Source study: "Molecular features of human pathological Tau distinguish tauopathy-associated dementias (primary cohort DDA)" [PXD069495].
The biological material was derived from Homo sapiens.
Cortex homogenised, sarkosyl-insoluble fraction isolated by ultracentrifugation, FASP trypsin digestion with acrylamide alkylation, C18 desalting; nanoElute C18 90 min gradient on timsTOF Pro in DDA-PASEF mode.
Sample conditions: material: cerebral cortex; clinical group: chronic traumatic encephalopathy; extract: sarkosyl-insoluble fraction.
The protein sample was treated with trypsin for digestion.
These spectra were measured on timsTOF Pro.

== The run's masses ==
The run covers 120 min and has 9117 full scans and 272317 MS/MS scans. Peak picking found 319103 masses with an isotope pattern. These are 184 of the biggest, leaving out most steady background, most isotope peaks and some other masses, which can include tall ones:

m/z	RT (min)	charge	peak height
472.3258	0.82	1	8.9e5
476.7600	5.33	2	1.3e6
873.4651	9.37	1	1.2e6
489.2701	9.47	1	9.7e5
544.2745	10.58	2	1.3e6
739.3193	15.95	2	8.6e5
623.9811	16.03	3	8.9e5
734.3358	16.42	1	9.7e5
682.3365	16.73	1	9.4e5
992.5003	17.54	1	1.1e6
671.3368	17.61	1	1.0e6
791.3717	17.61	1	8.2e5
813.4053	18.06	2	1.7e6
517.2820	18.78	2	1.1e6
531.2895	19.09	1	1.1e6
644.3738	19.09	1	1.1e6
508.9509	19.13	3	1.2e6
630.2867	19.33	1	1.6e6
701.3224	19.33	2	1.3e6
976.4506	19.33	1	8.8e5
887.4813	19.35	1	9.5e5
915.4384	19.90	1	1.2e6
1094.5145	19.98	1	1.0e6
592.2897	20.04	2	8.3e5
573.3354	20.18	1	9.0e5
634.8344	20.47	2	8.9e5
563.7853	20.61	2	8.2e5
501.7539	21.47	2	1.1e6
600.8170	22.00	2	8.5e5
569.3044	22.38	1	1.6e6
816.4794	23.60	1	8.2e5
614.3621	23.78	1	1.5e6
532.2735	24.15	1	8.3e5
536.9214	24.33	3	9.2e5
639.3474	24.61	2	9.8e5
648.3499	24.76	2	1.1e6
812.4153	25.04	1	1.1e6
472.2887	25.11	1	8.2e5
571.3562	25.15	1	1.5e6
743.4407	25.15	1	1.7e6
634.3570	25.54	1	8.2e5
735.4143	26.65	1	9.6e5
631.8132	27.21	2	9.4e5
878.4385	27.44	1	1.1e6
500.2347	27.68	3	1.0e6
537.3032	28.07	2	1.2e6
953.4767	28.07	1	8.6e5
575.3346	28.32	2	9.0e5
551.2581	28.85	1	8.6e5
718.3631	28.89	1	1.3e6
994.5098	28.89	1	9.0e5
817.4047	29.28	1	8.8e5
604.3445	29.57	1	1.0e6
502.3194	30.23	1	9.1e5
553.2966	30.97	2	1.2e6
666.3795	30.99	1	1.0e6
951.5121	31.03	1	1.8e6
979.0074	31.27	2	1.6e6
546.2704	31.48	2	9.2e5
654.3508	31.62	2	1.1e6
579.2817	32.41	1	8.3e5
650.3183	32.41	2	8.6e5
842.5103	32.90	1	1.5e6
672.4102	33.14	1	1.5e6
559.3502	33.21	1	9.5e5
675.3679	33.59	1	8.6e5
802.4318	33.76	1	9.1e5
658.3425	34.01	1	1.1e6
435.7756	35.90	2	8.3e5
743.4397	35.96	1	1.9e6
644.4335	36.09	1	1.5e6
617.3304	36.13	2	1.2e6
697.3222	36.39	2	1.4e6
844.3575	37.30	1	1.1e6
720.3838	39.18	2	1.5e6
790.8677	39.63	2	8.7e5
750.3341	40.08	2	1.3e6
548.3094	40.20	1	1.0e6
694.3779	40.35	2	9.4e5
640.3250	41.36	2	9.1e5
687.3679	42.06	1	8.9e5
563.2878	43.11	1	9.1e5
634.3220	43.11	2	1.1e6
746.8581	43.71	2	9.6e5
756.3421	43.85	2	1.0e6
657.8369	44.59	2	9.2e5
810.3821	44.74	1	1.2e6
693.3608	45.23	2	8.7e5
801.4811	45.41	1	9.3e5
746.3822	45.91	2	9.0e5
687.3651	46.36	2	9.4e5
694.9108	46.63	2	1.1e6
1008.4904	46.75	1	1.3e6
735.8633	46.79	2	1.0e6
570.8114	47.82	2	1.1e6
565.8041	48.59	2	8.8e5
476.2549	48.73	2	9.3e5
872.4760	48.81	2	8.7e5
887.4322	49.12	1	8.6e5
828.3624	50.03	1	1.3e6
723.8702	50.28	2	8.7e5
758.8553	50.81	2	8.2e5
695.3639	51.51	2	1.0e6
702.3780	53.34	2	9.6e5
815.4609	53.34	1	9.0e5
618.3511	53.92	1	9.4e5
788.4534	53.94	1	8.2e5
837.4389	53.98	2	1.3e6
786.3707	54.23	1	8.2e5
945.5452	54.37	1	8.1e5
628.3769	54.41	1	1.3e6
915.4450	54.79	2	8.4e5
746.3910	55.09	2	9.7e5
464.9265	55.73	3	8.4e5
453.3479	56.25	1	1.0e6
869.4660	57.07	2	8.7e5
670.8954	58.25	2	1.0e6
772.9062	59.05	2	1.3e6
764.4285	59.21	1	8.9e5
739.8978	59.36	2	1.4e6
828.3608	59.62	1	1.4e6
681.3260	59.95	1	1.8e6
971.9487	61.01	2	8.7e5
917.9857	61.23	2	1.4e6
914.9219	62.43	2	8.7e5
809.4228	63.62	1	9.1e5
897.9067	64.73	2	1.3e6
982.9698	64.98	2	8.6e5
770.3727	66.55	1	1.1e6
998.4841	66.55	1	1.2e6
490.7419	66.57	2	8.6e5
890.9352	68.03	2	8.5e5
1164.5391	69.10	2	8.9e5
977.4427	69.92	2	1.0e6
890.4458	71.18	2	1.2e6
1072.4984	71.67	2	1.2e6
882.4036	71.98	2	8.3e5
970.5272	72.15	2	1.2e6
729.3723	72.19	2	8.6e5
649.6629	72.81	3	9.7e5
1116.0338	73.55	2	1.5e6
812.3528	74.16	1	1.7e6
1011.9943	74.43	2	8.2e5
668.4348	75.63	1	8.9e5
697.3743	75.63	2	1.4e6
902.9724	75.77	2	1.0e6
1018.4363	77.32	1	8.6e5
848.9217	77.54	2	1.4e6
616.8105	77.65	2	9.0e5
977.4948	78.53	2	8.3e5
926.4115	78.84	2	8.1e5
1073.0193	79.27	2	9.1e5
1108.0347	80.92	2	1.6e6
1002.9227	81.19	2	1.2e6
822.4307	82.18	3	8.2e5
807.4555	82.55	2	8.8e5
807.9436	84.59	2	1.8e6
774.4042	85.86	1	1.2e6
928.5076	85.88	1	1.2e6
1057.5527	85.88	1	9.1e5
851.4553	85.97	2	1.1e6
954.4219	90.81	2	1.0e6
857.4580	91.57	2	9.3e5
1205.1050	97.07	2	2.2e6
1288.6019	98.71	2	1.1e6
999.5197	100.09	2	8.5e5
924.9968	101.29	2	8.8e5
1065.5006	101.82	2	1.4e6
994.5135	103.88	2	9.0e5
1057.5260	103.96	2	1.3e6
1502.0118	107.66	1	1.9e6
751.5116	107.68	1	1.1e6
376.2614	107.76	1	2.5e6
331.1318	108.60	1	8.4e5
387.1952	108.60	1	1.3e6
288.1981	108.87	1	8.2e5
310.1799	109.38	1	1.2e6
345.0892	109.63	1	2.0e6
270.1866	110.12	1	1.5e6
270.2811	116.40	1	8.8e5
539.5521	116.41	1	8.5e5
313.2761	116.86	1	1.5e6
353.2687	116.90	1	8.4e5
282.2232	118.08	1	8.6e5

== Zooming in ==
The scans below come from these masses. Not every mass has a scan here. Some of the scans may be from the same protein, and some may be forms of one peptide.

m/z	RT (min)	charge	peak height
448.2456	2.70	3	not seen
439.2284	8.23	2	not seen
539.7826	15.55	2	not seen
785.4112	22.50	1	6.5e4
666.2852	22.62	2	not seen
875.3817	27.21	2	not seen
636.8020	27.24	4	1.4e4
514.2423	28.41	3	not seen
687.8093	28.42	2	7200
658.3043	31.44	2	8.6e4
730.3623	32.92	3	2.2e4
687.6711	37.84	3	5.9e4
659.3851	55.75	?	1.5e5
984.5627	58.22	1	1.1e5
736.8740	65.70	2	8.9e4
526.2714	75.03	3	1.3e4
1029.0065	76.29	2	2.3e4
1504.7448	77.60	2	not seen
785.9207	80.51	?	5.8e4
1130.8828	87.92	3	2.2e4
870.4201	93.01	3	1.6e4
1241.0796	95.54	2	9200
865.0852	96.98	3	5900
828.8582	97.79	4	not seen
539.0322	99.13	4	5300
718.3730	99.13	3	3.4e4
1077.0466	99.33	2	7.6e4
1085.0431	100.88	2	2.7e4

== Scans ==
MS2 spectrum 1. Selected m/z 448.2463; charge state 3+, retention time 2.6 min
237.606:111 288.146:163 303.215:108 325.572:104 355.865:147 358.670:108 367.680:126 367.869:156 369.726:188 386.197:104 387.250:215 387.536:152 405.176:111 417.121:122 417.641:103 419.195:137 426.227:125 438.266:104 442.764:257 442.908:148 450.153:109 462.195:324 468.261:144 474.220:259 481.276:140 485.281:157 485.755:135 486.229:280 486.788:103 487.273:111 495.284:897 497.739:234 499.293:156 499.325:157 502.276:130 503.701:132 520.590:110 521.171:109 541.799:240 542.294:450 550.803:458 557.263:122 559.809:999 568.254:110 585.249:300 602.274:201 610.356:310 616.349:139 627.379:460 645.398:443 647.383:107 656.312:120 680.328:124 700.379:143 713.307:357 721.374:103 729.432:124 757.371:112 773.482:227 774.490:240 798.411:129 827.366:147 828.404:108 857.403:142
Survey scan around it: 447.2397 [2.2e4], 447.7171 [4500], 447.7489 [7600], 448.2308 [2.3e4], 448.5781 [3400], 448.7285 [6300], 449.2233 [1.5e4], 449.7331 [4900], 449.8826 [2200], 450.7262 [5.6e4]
Leading candidate: [Glu->pyro-Glu]-ELESEKEQLKK
Reliability: good
Competing matches: none
Fragment assignments: y5 at 645.398 | y6 +K at 773.482 | y6²⁺ at 387.250 | y8²⁺ +SE at 495.284 | y9²⁺ +E at 559.809 | y10²⁺ +L at 616.349 | b7 at 827.366 | y4-NH3 at 499.325 | y5-H2O at 627.379 | y7-H2O²⁺ at 442.764 | y9-H2O²⁺ at 550.803 | b6-H2O at 680.328 | ESEK internal at 474.220

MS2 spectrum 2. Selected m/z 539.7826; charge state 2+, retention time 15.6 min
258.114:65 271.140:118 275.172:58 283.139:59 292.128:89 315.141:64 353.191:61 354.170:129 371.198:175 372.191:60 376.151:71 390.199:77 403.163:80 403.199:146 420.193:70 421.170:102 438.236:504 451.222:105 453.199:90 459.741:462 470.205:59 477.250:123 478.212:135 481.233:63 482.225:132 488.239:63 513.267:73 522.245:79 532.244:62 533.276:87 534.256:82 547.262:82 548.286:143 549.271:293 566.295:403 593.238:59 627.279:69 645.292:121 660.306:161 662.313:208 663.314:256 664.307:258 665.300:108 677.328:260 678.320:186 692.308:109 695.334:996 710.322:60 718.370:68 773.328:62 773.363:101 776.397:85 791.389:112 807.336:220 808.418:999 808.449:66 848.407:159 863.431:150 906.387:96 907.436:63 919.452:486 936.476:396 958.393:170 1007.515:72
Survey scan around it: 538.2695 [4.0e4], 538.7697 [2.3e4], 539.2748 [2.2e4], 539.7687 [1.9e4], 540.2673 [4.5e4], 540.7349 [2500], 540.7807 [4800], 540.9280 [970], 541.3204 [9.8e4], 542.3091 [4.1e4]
Leading candidate: AAQLEQYQK
Reliability: firm
Competing matches: none
Fragment assignments: y2 +QK at 275.172 | y3 +Y at 438.236 | y4 +Q at 566.295 | y5 +E at 695.334 | y6 +L at 808.418 | y7 +Q at 936.476 | y8 +A at 1007.515 | b3 +AAQ at 271.140 | b5 +LE at 513.267 | y4-H2O at 548.286 | y4-NH3 at 549.271 | y5-H2O at 677.328 | y6-NH3 at 791.389 | y7-NH3 at 919.452 | y7-H2O²⁺ at 459.741 | QY internal at 292.128 | EQY-H2O internal at 403.163 | EQY internal at 421.170 | LEQY internal at 534.256

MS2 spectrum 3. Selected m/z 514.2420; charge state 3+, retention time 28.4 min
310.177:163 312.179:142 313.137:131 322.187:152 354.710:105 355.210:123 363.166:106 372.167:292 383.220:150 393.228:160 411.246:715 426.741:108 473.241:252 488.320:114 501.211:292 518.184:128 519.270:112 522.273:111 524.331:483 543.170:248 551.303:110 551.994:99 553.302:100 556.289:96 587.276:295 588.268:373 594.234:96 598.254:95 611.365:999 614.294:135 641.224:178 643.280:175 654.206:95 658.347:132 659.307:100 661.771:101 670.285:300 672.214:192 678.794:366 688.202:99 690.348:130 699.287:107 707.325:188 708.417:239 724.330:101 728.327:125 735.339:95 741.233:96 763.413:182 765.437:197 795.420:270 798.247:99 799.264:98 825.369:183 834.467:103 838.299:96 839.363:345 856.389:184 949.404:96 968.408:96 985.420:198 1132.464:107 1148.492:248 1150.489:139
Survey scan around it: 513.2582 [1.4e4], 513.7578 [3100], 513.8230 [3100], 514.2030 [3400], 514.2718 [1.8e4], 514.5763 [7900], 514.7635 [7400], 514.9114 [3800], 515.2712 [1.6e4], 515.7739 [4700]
Leading candidate: AIAHYEQS[Dehydrated]ADYYK
Reliability: good
Competing matches: none
Fragment assignments: y2 +YK at 310.177 | y3 +Y at 473.241 | y4 +D at 588.268 | y5 +A at 659.307 | y6 +S[Dehydrated] at 728.327 | y7 +Q at 856.389 | y8 +E at 985.420 | y9 +Y at 1148.492 | y10²⁺ +H at 643.280 | y11²⁺ +A at 678.794 | y12²⁺ +I at 735.339 | b4 at 393.228 | b5 +Y at 556.289 | y7-NH3 at 839.363 | y8-NH3 at 968.408 | y11-NH3²⁺ at 670.285 | IAH internal at 322.187 | AHY internal at 372.167 | AHYE internal at 501.211

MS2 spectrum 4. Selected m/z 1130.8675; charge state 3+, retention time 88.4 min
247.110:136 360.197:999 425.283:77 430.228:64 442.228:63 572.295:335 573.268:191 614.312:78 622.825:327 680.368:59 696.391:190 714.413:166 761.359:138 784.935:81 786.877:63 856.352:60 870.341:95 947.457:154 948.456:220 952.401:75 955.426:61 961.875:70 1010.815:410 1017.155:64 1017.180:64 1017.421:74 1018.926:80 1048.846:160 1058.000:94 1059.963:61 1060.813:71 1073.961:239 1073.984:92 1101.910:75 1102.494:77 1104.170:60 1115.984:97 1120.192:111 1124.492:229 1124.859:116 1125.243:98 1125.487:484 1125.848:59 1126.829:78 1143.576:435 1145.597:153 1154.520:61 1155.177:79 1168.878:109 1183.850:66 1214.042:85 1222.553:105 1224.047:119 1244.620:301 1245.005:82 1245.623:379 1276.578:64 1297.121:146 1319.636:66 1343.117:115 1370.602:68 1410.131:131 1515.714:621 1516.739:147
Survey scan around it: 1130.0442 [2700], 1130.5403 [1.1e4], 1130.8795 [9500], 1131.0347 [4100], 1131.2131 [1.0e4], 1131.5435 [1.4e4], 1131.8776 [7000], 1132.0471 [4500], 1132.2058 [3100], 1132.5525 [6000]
Leading candidate: AAADLMTYC[Propionamide]DAHAC[Propionamide]EDPLITPVPTSENPFR
Reliability: tentative
Competing matches: none
Fragment assignments: y8 at 947.457 | y10 +PV at 1143.576 | y10²⁺ at 572.295 | y11 +T at 1244.620 | b5 at 442.228 | b6 +M at 573.268 | b18²⁺ at 1017.421 | b19²⁺ +I at 1073.961 | b20²⁺ +T at 1124.492 | b22²⁺ +PV at 1222.553 | precursor-H2O³⁺ at 1124.859 | y11 isotope at 1245.623

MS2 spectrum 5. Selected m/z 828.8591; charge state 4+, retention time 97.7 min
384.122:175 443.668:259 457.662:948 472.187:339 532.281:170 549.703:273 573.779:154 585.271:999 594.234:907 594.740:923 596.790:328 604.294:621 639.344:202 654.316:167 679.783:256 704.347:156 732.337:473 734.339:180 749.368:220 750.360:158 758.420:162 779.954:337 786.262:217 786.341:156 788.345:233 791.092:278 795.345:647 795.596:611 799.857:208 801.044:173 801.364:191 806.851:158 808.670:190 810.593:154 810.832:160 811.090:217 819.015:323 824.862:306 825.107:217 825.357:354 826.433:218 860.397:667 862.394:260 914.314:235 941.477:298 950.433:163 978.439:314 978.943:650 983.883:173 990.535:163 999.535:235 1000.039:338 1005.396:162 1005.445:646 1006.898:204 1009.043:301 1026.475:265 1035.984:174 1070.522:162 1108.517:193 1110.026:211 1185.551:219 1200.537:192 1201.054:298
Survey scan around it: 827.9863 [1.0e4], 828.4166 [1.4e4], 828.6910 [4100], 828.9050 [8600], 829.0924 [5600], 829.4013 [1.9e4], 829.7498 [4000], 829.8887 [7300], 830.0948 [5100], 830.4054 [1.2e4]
Leading candidate: GGWGGGGGGWGGGGGGGGGWGGGGGGGRGGFQGRGDYGGR at M+3
Reliability: speculative
Competing matches: GGWGGGGGGWGGGGGGGGGWGGGGGGGRGGFQ[Deamidated]GRGDYGGR at M+2 (speculative); SSSTSSSTVTSSAGSEQQNQSSSGSESTDKGSSR (speculative)
Fragment assignments (top candidate): y11²⁺ at 585.271 | b6 at 472.187

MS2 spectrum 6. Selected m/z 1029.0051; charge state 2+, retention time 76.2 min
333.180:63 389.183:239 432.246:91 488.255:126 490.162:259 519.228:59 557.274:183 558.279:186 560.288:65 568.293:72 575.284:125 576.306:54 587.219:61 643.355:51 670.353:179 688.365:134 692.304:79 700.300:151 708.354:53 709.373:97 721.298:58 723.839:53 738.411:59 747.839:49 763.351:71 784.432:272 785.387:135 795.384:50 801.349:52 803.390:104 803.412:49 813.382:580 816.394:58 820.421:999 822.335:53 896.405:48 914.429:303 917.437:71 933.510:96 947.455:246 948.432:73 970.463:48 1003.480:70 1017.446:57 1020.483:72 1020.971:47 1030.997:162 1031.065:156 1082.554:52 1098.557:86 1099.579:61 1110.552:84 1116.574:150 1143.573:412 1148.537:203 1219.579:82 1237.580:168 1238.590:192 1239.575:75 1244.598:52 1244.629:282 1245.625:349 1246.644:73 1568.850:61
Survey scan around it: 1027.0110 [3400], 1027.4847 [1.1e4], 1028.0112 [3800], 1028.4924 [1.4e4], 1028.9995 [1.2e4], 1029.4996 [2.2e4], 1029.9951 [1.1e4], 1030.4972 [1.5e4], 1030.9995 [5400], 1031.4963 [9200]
Leading candidate: AC[Propionamide]EDPLITPVPTSENPFR
Reliability: good
Competing matches: none
Fragment assignments: y8 at 947.455 | y10 +PV at 1143.573 | y11 +T at 1244.629 | y14²⁺ +PLI at 784.432 | b4 at 490.162 | b5 +P at 587.219 | b6 +L at 700.300 | b7 +I at 813.382 | b8 +T at 914.429 | b10 +PV at 1110.552 | y12-H2O²⁺ at 670.353 | a7 at 785.387 | a10 at 1082.554 | precursor-NH3²⁺ at 1020.483 | y11 isotope at 1245.625

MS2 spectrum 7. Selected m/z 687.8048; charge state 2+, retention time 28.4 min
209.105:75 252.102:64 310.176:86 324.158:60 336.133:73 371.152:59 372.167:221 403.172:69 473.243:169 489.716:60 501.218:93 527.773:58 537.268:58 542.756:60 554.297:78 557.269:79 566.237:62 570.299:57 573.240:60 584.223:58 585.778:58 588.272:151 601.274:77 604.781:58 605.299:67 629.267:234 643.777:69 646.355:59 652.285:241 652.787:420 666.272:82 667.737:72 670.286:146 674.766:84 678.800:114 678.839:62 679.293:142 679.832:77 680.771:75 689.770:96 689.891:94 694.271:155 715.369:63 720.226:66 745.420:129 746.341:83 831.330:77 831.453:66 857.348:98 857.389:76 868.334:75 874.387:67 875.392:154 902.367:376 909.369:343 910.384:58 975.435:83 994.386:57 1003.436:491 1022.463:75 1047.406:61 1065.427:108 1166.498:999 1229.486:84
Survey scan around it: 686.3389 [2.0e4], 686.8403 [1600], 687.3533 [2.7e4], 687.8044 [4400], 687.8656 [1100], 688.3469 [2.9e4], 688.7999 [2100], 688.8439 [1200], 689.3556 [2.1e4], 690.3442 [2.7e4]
Against scan 3, the neutral mass is about 166.11 Da lighter. Shared peaks include that scan's y2, y3 and y4. Shifted by that mass, divided by the ion's charge: that scan's y12²⁺ to 652.285 (y10²⁺ here).
Leading candidate: AHYEQSADYYK
Reliability: firm
Competing matches: none
Fragment assignments: y2 +YK at 310.176 | y3 +Y at 473.243 | y4 +D at 588.272 | y6 +SA at 746.341 | y7 +Q at 874.387 | y8 +E at 1003.436 | y9 +Y at 1166.498 | y10²⁺ +H at 652.285 | b2 +AH at 209.105 | b3 +Y at 372.167 | b4 +E at 501.218 | b5 +Q at 629.267 | b8 +SAD at 902.367 | b9 +Y at 1065.427 | y10-NH3²⁺ at 643.777 | b9-H2O at 1047.406 | a5 at 601.274 | precursor-H2O²⁺ at 678.800 | precursor-NH3²⁺ at 679.293

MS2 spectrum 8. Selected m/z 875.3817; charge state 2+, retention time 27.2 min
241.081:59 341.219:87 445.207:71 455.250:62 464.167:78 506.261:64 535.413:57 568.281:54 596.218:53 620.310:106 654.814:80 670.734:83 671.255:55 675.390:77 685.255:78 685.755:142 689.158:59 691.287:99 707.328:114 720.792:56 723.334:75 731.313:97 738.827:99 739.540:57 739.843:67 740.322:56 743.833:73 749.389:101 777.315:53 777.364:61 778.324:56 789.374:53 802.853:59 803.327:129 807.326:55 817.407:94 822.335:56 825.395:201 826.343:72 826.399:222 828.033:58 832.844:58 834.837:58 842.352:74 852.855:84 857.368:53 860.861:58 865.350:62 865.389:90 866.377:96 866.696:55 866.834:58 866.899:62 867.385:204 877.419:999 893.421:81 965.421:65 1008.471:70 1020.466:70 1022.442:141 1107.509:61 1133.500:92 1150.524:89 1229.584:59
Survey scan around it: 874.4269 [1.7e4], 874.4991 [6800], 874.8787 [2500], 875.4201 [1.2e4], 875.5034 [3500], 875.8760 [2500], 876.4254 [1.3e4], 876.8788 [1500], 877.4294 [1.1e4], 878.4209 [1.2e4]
Leading candidate: SADYYKGEESNSSANK
Reliability: good
Competing matches: none
Fragment assignments: y5 at 506.261 | y6 +N at 620.310 | y7 +S at 707.328 | y9 +EE at 965.421 | y10 +G at 1022.442 | y11 +K at 1150.524 | y13²⁺ +YY at 738.827 | y11-NH3 at 1133.500 | precursor-H2O²⁺ at 866.377

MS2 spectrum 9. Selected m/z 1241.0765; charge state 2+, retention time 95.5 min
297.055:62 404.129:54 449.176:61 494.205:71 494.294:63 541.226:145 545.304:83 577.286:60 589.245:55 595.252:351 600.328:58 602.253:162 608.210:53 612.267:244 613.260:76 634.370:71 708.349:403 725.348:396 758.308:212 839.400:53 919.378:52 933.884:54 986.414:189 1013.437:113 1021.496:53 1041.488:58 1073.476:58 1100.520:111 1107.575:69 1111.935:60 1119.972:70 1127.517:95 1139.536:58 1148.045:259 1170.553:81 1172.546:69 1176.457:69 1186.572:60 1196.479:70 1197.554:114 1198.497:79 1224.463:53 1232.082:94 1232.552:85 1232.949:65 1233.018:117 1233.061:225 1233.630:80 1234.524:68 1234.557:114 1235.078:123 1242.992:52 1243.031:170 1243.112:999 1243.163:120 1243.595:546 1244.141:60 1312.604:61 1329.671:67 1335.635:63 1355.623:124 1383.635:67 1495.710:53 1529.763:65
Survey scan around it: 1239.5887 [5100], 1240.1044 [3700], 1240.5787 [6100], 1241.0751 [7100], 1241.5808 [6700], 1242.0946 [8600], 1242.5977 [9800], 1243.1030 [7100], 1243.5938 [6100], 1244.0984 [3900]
Leading candidate: ADPQEAINC[Propionamide]LNAAIDIYTDM[Oxidation]GR
Reliability: firm
Competing matches: none
Fragment assignments: y4 at 494.205 | y5 +T at 595.252 | y6 +Y at 758.308 | y8 +DI at 986.414 | y10 +AI at 1170.553 | y12 +NA at 1355.623 | y20²⁺ at 1148.045 | b5 at 541.226 | b6 +A at 612.267 | b7 +I at 725.348 | b8 +N at 839.400 | b9 +C[Propionamide] at 1013.437 | b14 at 1495.710 | y20-NH3²⁺ at 1139.536 | precursor-H2O²⁺ at 1232.082 | precursor-NH3²⁺ at 1232.552 | precursor-NH3²⁺ isotope at 1233.061

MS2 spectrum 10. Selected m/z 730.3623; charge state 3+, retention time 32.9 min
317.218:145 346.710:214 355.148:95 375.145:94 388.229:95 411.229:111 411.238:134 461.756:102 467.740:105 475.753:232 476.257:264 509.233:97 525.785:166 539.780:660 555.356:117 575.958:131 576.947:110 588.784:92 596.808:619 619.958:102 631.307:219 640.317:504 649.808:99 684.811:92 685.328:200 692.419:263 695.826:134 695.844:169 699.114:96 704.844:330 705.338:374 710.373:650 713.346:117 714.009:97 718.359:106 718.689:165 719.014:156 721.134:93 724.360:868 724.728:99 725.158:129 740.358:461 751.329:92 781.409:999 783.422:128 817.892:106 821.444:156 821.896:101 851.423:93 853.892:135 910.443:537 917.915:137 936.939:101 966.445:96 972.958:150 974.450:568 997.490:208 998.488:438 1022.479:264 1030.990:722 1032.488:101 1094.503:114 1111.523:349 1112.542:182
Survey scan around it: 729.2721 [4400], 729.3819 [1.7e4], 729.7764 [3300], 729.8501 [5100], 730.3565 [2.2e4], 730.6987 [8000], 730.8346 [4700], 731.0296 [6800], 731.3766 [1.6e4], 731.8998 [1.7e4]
Leading candidate: KLLEAHEEQNSEAYTEAVK
Reliability: firm
Competing matches: none
Fragment assignments: y3 +AVK at 317.218 | y6 +YTE at 710.373 | y7 +A at 781.409 | y8 +E at 910.443 | y9 +S at 997.490 | y10 +N at 1111.523 | y12²⁺ +EQ at 684.811 | y16²⁺ at 917.915 | y17²⁺ +L at 974.450 | y18²⁺ +L at 1030.990 | b5 at 555.356 | b6 +H at 692.419 | b6²⁺ at 346.710 | b7 +E at 821.444 | b7²⁺ at 411.229 | b8²⁺ +E at 475.753 | b9²⁺ +Q at 539.780 | b10²⁺ +N at 596.808 | b11²⁺ +S at 640.317 | b12²⁺ +E at 704.844 | b13²⁺ +A at 740.358 | b14²⁺ +Y at 821.896 | b16²⁺ +TE at 936.939 | y10-NH3 at 1094.503 | y18-NH3²⁺ at 1022.479 | b11-H2O²⁺ at 631.307 | b12-H2O²⁺ at 695.826 | precursor-H2O³⁺ at 724.360 | b8²⁺ isotope at 476.257

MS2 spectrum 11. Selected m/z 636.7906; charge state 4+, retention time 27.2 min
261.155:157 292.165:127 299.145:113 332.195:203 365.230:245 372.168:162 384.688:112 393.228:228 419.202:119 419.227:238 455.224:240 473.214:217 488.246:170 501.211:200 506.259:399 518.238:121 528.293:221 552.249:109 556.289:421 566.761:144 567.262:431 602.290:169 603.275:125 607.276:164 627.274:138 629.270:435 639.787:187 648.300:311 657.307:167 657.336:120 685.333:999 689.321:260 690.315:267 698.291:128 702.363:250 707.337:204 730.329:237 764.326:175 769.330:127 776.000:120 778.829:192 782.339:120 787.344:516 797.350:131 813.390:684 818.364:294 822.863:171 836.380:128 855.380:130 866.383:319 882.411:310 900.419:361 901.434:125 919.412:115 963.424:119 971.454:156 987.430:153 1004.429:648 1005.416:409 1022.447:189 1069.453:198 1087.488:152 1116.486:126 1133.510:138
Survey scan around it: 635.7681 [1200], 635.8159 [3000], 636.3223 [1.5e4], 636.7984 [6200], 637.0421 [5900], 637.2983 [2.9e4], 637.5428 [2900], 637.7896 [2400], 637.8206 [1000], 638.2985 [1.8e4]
Leading candidate: unknown

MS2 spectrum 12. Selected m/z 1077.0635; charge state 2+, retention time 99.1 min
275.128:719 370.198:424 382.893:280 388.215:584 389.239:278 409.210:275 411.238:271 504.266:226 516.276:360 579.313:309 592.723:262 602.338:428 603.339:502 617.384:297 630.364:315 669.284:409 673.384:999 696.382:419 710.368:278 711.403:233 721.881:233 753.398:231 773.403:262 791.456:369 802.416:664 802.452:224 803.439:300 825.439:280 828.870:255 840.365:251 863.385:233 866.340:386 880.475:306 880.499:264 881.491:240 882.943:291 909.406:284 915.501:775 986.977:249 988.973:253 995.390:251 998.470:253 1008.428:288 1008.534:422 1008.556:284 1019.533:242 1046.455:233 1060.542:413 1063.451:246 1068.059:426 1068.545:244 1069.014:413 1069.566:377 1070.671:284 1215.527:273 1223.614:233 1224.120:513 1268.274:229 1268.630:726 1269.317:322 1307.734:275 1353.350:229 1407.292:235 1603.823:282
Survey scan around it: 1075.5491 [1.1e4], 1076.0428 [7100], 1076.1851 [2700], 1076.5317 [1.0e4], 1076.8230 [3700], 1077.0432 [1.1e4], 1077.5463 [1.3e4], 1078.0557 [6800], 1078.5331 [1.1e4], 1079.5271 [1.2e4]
Leading candidate: HHITIAEIYETELVDIEK
Reliability: firm
Competing matches: none
Fragment assignments: y3 +IEK at 389.239 | y4 +D at 504.266 | y5 +V at 603.339 | y17²⁺ at 1008.534 | b2 +HH at 275.128 | b3 +I at 388.215 | b5 +TI at 602.338 | b6 +A at 673.384 | b7 +E at 802.416 | b8 +I at 915.501 | b14²⁺ at 825.439 | b15²⁺ +D at 882.943 | b3-H2O at 370.198 | b9-H2O at 1060.542 | precursor-H2O²⁺ at 1068.059 | precursor-NH3²⁺ at 1068.545

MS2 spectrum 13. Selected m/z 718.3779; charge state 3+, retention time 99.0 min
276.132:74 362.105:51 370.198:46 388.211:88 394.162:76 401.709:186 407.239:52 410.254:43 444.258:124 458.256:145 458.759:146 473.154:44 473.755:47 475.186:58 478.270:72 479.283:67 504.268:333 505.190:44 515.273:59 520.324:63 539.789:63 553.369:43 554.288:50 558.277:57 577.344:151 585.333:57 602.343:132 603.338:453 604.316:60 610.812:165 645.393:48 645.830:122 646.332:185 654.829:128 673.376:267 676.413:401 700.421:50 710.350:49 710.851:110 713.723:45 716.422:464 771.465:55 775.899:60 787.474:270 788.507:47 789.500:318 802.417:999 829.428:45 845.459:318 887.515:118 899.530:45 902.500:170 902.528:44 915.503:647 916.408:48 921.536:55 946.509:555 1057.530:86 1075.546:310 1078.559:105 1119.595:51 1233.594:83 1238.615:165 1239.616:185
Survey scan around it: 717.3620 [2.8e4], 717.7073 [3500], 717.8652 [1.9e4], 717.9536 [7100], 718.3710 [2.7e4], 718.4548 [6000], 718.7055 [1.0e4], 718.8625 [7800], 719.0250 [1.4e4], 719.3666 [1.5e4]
Same neutral mass as scan 12, at another charge and at about the same time. The peaks in common include that scan's b3, b5, b6, b7, b8, y4 and y5.
Leading candidate: HHITIAEIYETELVDIEK
Reliability: firm
Competing matches: none
Fragment assignments: y4 at 504.268 | y5 +V at 603.338 | y6 +L at 716.422 | y7 +E at 845.459 | y8 +T at 946.509 | y8²⁺ at 473.755 | y9 +E at 1075.546 | y10 +Y at 1238.615 | b3 +HHI at 388.211 | b5 +TI at 602.343 | b6 +A at 673.376 | b7 +E at 802.417 | b7²⁺ at 401.709 | b8 +I at 915.503 | b8²⁺ at 458.256 | b9 +Y at 1078.559 | b9²⁺ at 539.789 | b10²⁺ +E at 604.316 | b11²⁺ +T at 654.829 | b13²⁺ +EL at 775.899 | y5-H2O at 585.333 | y9-H2O at 1057.530 | y10-H2O²⁺ at 610.812 | b3-H2O at 370.198 | b11-H2O²⁺ at 645.830 | b12-H2O²⁺ at 710.350 | a8 at 887.515 | YET internal at 394.162 | b8²⁺ isotope at 458.759 | b11-H2O²⁺ isotope at 646.332 | y10 isotope at 1239.616

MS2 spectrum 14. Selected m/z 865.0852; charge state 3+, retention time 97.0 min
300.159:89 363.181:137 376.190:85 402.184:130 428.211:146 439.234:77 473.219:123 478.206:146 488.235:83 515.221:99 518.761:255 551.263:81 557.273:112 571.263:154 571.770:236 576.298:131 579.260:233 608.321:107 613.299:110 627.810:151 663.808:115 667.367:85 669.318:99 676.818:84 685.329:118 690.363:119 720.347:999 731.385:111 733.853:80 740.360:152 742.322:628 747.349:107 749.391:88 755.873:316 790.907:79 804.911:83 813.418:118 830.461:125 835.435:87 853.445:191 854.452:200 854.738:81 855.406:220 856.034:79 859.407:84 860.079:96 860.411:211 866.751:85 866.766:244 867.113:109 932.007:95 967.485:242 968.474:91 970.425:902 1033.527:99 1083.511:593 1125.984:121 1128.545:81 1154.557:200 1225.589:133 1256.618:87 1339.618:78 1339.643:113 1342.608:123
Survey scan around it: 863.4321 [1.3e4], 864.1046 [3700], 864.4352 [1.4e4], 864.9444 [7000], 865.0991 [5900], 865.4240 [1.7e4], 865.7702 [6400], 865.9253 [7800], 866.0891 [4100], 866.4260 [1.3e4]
Leading candidate: KADPQEAINC[Propionamide]LNAAIDIYTDMGR
Reliability: firm
Competing matches: none
Fragment assignments: y3 +MGR at 363.181 | y4 +D at 478.206 | y5 +T at 579.260 | y6 +Y at 742.322 | y7 +I at 855.406 | y7²⁺ at 428.211 | y8 +D at 970.425 | y9 +I at 1083.511 | y10 +A at 1154.557 | y11 +A at 1225.589 | y11²⁺ at 613.299 | y12 +N at 1339.643 | b6 at 669.318 | b7 +A at 740.360 | b8 +I at 853.445 | b9 +N at 967.485 | b10²⁺ +C[Propionamide] at 571.263 | b11²⁺ +L at 627.810 | b13²⁺ +NA at 720.347 | b14²⁺ +A at 755.873 | b8-H2O at 835.435 | b14-NH3²⁺ at 747.349 | precursor-NH3³⁺ at 859.407 | INC[Propionamide] internal at 402.184 | AINC[Propionamide] internal at 473.219 | b8 isotope at 854.452

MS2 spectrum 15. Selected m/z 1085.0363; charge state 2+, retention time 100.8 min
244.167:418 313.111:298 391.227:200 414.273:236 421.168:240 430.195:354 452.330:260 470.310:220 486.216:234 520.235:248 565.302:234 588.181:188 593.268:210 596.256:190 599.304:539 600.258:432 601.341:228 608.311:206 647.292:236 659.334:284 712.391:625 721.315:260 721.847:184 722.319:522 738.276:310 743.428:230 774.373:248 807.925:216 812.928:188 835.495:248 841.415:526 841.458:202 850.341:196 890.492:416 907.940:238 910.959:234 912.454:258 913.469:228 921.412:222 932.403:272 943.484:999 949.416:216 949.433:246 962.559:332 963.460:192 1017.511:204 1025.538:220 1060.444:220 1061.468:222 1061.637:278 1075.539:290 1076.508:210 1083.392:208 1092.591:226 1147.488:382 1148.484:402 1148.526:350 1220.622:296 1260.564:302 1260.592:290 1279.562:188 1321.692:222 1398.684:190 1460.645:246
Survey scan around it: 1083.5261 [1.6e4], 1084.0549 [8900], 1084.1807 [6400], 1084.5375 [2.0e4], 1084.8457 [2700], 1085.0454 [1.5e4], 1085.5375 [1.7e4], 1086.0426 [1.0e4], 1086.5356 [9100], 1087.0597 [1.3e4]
Leading candidate: NSEVYQEVQAMFDTLGIPK
Reliability: firm
Competing matches: none
Fragment assignments: y2 +PK at 244.167 | y4 +GI at 414.273 | y7 +DTL at 743.428 | y8 +F at 890.492 | y10 +AM at 1092.591 | y11 +Q at 1220.622 | b4 at 430.195 | b5 +Y at 593.268 | b6 +Q at 721.315 | b7 +E at 850.341 | b8 +V at 949.433 | b10 +QA at 1148.526 | b11 +M at 1279.562 | y10-NH3 at 1075.539 | y16-H2O²⁺ at 910.959 | b3-H2O at 313.111 | b8-NH3 at 932.403 | b9-NH3 at 1060.444 | precursor-NH3²⁺ at 1076.508

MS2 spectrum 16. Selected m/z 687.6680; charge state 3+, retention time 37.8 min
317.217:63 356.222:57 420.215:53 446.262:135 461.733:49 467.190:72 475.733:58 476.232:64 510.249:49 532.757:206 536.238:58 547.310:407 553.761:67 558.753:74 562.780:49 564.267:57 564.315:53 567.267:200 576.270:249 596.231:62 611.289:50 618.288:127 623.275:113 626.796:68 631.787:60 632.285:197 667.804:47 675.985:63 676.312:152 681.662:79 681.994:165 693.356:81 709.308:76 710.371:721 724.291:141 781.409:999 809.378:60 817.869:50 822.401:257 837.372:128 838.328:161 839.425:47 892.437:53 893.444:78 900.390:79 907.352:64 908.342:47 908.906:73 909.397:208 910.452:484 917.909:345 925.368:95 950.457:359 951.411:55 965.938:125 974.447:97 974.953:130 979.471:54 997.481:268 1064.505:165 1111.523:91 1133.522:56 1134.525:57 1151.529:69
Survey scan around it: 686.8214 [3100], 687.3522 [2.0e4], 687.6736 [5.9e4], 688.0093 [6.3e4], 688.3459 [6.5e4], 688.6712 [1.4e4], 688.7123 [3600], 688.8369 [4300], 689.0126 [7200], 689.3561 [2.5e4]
Against scan 10, the neutral mass is about 128.08 Da lighter. Shared peaks include scan 10's y3, y6, y7, y8, y9, y10, y16²⁺ and y17²⁺. Shifted by that mass, divided by the ion's charge: scan 10's b7 to 693.356 (b6 here), b9²⁺ to 475.733 (b8²⁺ here), b10²⁺ to 532.757 (b9²⁺ here), b11²⁺ to 576.270 (b10²⁺ here), b13²⁺ to 676.312 (b12²⁺ here).
Leading candidate: LLEAHEEQNSEAYTEAVK
Reliability: firm
Competing matches: none
Fragment assignments: y3 +AVK at 317.217 | y4 +E at 446.262 | y5 +T at 547.310 | y6 +Y at 710.371 | y7 +A at 781.409 | y8 +E at 910.452 | y9 +S at 997.481 | y10 +N at 1111.523 | y14²⁺ at 817.869 | y16²⁺ +EA at 917.909 | y17²⁺ +L at 974.447 | b3 +LLE at 356.222 | b5 +AH at 564.315 | b6 +E at 693.356 | b7 +E at 822.401 | b8 +Q at 950.457 | b8²⁺ at 475.733 | b9 +N at 1064.505 | b9²⁺ at 532.757 | b10 +S at 1151.529 | b10²⁺ at 576.270 | b12²⁺ +EA at 676.312 | y8-H2O at 892.437 | y9-H2O at 979.471 | y11-H2O²⁺ at 611.289 | y16-H2O²⁺ at 908.906 | y16-NH3²⁺ at 909.397 | y17-NH3²⁺ at 965.938 | b10-H2O at 1133.522 | b10-H2O²⁺ at 567.267 | b11-H2O²⁺ at 631.787 | b11-NH3²⁺ at 632.285 | b12-NH3²⁺ at 667.804 | precursor-H2O³⁺ at 681.662 | precursor-NH3³⁺ at 681.994 | EAHE internal at 467.190 | b8²⁺ isotope at 476.232 | y17²⁺ isotope at 974.953 | b10-H2O isotope at 1134.525

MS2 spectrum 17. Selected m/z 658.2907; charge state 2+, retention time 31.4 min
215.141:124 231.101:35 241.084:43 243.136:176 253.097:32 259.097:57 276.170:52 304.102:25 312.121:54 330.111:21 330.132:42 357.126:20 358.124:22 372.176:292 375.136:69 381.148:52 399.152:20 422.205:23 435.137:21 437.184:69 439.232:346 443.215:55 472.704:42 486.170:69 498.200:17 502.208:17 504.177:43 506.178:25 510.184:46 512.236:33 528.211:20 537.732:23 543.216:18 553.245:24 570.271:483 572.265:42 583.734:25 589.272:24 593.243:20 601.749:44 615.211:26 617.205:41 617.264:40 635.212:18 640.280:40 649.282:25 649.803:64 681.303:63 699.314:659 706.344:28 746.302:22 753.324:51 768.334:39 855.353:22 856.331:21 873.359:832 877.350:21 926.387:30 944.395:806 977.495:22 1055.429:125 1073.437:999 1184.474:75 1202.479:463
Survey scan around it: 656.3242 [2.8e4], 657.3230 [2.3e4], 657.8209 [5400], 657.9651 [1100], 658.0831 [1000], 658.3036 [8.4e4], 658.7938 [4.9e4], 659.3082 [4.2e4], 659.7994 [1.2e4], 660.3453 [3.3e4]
Leading candidate: IEEAC[Propionamide]EMYTR
Reliability: firm
Competing matches: none
Fragment assignments: y2 +TR at 276.170 | y3 +Y at 439.232 | y4 +M at 570.271 | y5 +E at 699.314 | y6 +C[Propionamide] at 873.359 | y6²⁺ at 437.184 | y7 +A at 944.395 | y7²⁺ at 472.704 | y8 +E at 1073.437 | y9 +E at 1202.479 | y9²⁺ at 601.749 | b2 +IE at 243.136 | b3 +E at 372.176 | b4 +A at 443.215 | b5 +C[Propionamide] at 617.264 | b6 +E at 746.302 | b7 +M at 877.350 | y3-NH3 at 422.205 | y4-NH3 at 553.245 | y5-H2O at 681.303 | y6-H2O at 855.353 | y6-NH3 at 856.331 | y7-H2O at 926.387 | y8-H2O at 1055.429 | y8-H2O²⁺ at 528.211 | y9-H2O at 1184.474 | y9-NH3²⁺ at 593.243 | a2 at 215.141 | precursor-H2O²⁺ at 649.282 | EEA-H2O internal at 312.121 | EEA internal at 330.132 | EAC[Propionamide]-H2O internal at 357.126 | EAC[Propionamide] internal at 375.136 | C[Propionamide]EM internal at 435.137 | EEAC[Propionamide] internal at 504.177 | AC[Propionamide]EM internal at 506.178

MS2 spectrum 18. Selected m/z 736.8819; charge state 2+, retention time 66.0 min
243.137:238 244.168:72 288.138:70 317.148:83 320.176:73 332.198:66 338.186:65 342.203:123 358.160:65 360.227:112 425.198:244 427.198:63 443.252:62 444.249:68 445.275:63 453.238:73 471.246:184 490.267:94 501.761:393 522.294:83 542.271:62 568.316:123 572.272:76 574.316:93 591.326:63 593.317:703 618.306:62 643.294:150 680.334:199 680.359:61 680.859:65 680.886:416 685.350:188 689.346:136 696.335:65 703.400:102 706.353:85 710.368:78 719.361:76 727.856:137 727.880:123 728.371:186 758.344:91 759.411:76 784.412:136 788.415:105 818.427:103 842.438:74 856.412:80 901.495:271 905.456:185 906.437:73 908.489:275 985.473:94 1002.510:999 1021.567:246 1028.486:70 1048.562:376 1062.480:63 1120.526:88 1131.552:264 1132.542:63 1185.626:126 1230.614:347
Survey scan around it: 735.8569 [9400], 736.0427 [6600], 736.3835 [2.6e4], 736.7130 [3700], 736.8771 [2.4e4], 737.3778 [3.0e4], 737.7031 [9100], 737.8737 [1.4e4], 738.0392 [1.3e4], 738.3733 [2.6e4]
Leading candidate: LC[Propionamide]HFIVDELNAK
Reliability: firm
Competing matches: none
Fragment assignments: y3 +NAK at 332.198 | y4 +L at 445.275 | y5 +E at 574.316 | y6 +D at 689.346 | y7 +V at 788.415 | y8 +I at 901.495 | y9 +F at 1048.562 | y10 +H at 1185.626 | y10²⁺ at 593.317 | y11²⁺ +C[Propionamide] at 680.334 | b2 +LC[Propionamide] at 288.138 | b3 +H at 425.198 | b4 +F at 572.272 | b5 +I at 685.350 | b6 +V at 784.412 | b8 +DE at 1028.486 | precursor-H2O²⁺ at 727.880 | precursor-NH3²⁺ at 728.371 | DEL internal at 358.160 | FIV internal at 360.227

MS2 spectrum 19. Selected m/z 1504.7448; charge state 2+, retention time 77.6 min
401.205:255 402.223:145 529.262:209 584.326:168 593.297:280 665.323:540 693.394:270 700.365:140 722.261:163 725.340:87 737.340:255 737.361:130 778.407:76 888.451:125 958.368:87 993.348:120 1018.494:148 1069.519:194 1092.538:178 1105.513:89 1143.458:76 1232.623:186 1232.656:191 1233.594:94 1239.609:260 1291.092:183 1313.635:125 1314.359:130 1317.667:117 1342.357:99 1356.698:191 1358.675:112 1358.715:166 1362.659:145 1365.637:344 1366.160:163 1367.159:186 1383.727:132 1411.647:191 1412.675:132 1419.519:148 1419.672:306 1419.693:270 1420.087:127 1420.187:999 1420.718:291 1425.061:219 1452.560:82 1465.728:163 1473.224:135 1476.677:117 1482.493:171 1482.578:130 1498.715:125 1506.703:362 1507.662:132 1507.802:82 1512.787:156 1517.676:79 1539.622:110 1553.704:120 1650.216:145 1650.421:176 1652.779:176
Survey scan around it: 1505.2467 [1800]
Leading candidate: VAPPNADLEQGFQEGVPNASVIM[Oxidation]QVPER
Reliability: good
Competing matches: none
Fragment assignments: y7 at 888.451 | y12 at 1356.698 | y14 +GV at 1512.787 | y26²⁺ at 1419.693 | b7 at 665.323 | b8 +L at 778.407 | b11 +EQG at 1092.538 | b12 +F at 1239.609 | b15 +QEG at 1553.704 | b16 +V at 1652.779 | y24-H2O²⁺ at 1313.635 | y25-NH3²⁺ at 1362.659 | b10-NH3 at 1018.494

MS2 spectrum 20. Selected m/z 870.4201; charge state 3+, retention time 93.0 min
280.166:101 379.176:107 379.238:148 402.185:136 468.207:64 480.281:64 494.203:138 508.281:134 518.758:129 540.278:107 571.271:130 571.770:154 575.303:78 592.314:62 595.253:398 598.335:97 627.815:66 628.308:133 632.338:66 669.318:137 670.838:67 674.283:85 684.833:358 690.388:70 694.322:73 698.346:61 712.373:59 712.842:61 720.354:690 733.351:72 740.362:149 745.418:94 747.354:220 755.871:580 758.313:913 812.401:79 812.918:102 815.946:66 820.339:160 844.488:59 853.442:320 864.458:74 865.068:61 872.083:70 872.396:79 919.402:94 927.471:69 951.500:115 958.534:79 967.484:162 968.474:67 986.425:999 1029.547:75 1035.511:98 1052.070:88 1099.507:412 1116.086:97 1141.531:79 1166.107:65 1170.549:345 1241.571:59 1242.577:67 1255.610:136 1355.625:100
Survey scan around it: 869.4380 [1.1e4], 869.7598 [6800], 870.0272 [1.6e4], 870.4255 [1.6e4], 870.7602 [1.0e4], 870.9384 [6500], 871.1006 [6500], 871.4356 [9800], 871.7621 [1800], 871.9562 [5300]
Relative to scan 14, this peptide measures about 16.00 Da heavier. Recurring here: scan 14's b6, b7, b8, b9, b10²⁺, b11²⁺, b13²⁺ and b14²⁺. Shifted by that mass: that scan's y3 to 379.176, y4 to 494.203, y5 to 595.253, y6 to 758.313, y8 to 986.425.
Leading candidate: KADPQEAINC[Propionamide]LNAAIDIYTDM[Oxidation]GR
Reliability: firm
Competing matches: none
Fragment assignments: y3 +M[Oxidation]GR at 379.176 | y4 +D at 494.203 | y5 +T at 595.253 | y6 +Y at 758.313 | y8 +DI at 986.425 | y9 +I at 1099.507 | y10 +A at 1170.549 | y11 +A at 1241.571 | y12 +N at 1355.625 | b5 at 540.278 | b6 +E at 669.318 | b7 +A at 740.362 | b8 +I at 853.442 | b9 +N at 967.484 | b10 +C[Propionamide] at 1141.531 | b10²⁺ at 571.271 | b11²⁺ +L at 627.815 | b12²⁺ +N at 684.833 | b13²⁺ +A at 720.354 | b14²⁺ +A at 755.871 | y9-CH4SO at 1035.511 | b14-NH3²⁺ at 747.354 | b10²⁺ isotope at 571.770 | y11 isotope at 1242.577
Probable co-eluting peptide: LNEDMAC[Propionamide]SVAGITSDANVLTNELR/3 at m/z 869.76, with y5 at 632.338 | b6 at 674.283 | y6 at 745.418 | y7 at 844.488 | y8 at 958.534

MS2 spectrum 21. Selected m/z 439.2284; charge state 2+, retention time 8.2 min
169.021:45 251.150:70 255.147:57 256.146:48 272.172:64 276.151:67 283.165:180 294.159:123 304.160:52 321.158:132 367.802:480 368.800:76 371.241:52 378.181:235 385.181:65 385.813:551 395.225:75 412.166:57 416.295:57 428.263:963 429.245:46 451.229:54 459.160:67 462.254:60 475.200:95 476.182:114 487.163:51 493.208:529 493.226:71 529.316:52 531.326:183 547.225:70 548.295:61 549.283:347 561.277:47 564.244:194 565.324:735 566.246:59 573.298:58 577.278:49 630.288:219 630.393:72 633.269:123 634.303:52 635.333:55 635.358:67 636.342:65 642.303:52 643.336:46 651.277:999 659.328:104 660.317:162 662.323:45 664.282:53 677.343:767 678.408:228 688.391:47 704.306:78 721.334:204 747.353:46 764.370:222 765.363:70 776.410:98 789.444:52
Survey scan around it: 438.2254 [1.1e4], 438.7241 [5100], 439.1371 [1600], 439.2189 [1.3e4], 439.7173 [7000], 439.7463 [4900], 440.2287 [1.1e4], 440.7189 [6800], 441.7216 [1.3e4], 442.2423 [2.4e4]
Leading candidate: no reliable match

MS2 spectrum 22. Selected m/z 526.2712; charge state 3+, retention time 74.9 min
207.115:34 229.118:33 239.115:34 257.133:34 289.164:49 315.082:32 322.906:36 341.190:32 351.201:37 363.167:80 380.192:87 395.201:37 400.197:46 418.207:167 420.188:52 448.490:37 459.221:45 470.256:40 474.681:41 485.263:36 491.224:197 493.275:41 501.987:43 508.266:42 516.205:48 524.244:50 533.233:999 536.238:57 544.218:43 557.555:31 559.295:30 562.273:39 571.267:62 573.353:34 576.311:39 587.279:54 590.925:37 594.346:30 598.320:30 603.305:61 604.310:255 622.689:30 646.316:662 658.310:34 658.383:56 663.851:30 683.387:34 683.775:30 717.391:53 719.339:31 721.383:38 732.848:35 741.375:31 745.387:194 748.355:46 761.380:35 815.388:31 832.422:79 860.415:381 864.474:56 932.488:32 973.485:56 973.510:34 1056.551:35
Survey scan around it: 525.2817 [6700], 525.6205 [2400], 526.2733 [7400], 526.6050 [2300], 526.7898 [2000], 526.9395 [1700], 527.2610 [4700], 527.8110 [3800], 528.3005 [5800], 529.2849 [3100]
Leading candidate: AYQQILDVLDENR
Reliability: firm
Competing matches: none
Fragment assignments: y2 +NR at 289.164 | y3 +E at 418.207 | y4 +D at 533.233 | y5 +L at 646.316 | y6 +V at 745.387 | y7 +D at 860.415 | y8 +L at 973.485 | b3 +AYQ at 363.167 | b4 +Q at 491.224 | b5 +I at 604.310 | b6 +L at 717.391 | b7 +D at 832.422 | y3-H2O at 400.197 | y4-NH3 at 516.205 | b5-NH3 at 587.279 | b7-NH3 at 815.388 | a2 at 207.115 | a5 at 576.311 | LD internal at 229.118 | YQQ internal at 420.188

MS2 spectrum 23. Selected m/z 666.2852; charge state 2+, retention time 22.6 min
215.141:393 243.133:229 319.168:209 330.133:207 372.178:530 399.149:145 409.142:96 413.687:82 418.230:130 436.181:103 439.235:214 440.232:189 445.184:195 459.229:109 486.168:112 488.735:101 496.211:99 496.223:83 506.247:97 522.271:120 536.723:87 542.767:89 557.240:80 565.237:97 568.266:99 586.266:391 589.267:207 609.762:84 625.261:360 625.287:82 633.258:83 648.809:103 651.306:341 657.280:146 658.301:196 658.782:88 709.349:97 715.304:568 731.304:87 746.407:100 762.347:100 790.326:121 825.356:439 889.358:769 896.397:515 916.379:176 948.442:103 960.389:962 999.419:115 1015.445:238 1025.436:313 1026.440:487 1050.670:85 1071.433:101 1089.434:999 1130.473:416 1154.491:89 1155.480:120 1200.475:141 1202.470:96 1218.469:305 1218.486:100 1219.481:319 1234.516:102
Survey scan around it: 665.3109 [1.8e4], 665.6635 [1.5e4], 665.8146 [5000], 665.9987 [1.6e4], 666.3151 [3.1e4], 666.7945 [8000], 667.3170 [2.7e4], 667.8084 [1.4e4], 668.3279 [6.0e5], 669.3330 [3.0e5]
Relative to scan 17, this peptide measures about 15.99 Da heavier. Recurring here: scan 17's b2, b3 and y3. Shifted by that mass, divided by the ion's charge: scan 17's y4 to 586.266, y5 to 715.304, y6 to 889.358, y6²⁺ to 445.184, y7 to 960.389.
Leading candidate: IEEAC[Propionamide]EM[Oxidation]YTR
Reliability: firm
Competing matches: none
Fragment assignments: y3 +YTR at 439.235 | y4 +M[Oxidation] at 586.266 | y5 +E at 715.304 | y6 +C[Propionamide] at 889.358 | y6²⁺ at 445.184 | y7 +A at 960.389 | y8 +E at 1089.434 | y9 +E at 1218.469 | b2 +IE at 243.133 | b3 +E at 372.178 | y4-CH4SO at 522.271 | y4-H2O at 568.266 | y5-CH4SO at 651.306 | y6-CH4SO at 825.356 | y6-H2O²⁺ at 436.181 | y7-CH4SO at 896.397 | y8-CH4SO at 1025.436 | y8-H2O at 1071.433 | y9-H2O at 1200.475 | a2 at 215.141 | precursor-H2O²⁺ at 657.280 | y9 isotope at 1219.481

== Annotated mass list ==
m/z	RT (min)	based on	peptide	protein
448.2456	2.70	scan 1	[Glu->pyro-Glu]-ELESEKEQLKK	CCDC88A
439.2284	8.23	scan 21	unlabelled	-
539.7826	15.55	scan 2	AAQLEQYQK	NAPB
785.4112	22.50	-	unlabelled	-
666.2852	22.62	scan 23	IEEAC[Propionamide]EM[Oxidation]YTR	NAPB
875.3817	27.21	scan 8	SADYYKGEESNSSANK	NAPB (or a close relative)
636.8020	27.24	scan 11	unlabelled	-
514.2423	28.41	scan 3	AIAHYEQS[Dehydrated]ADYYK	NAPB (or a close relative)
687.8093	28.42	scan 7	AHYEQSADYYK	NAPB (or a close relative)
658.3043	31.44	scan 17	IEEAC[Propionamide]EMYTR	NAPB
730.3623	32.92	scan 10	KLLEAHEEQNSEAYTEAVK	NAPB
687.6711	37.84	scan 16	LLEAHEEQNSEAYTEAVK	NAPB
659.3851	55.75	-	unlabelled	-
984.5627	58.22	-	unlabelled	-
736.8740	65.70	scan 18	LC[Propionamide]HFIVDELNAK	NAPB
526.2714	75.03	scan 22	AYQQILDVLDENR	MFF
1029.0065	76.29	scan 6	AC[Propionamide]EDPLITPVPTSENPFR	GNG3
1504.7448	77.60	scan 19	VAPPNADLEQGFQEGVPNASVIM[Oxidation]QVPER	MFF
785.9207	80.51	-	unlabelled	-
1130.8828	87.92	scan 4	AAADLMTYC[Propionamide]DAHAC[Propionamide]EDPLITPVPTSENPFR (uncertain)	GNG3, if the peptide is right
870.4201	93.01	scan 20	KADPQEAINC[Propionamide]LNAAIDIYTDM[Oxidation]GR	NAPB
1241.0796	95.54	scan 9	ADPQEAINC[Propionamide]LNAAIDIYTDM[Oxidation]GR	NAPB
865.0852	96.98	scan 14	KADPQEAINC[Propionamide]LNAAIDIYTDMGR	NAPB
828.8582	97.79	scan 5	GGWGGGGGGWGGGGGGGGGWGGGGGGGRGGFQGRGDYGGR at M+3 (only a guess)	FAM98B, if the peptide is right
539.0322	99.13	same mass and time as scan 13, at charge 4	HHITIAEIYETELVDIEK	NAPB
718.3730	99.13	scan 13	HHITIAEIYETELVDIEK	NAPB
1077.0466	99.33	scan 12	HHITIAEIYETELVDIEK	NAPB
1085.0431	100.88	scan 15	NSEVYQEVQAMFDTLGIPK	FAM98B

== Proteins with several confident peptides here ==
- Scans 2, 3, 7, 8, 9, 10, 12, 13, 14, 16, 17, 18, 20 and 23: 11 peptides of Beta-soluble NSF attachment protein (NAPB, Q9H115). These scans cover residues 38-47, 94-116, 123-163, 172-180, 211-222 and 246-264 of its 298 residues. 3 of the peptides could also come from a close relative.
- Scans 19 and 22: 2 peptides of Mitochondrial fission factor (MFF, Q9GZY8). These scans cover residues 55-82 and 238-250 of its 342 residues.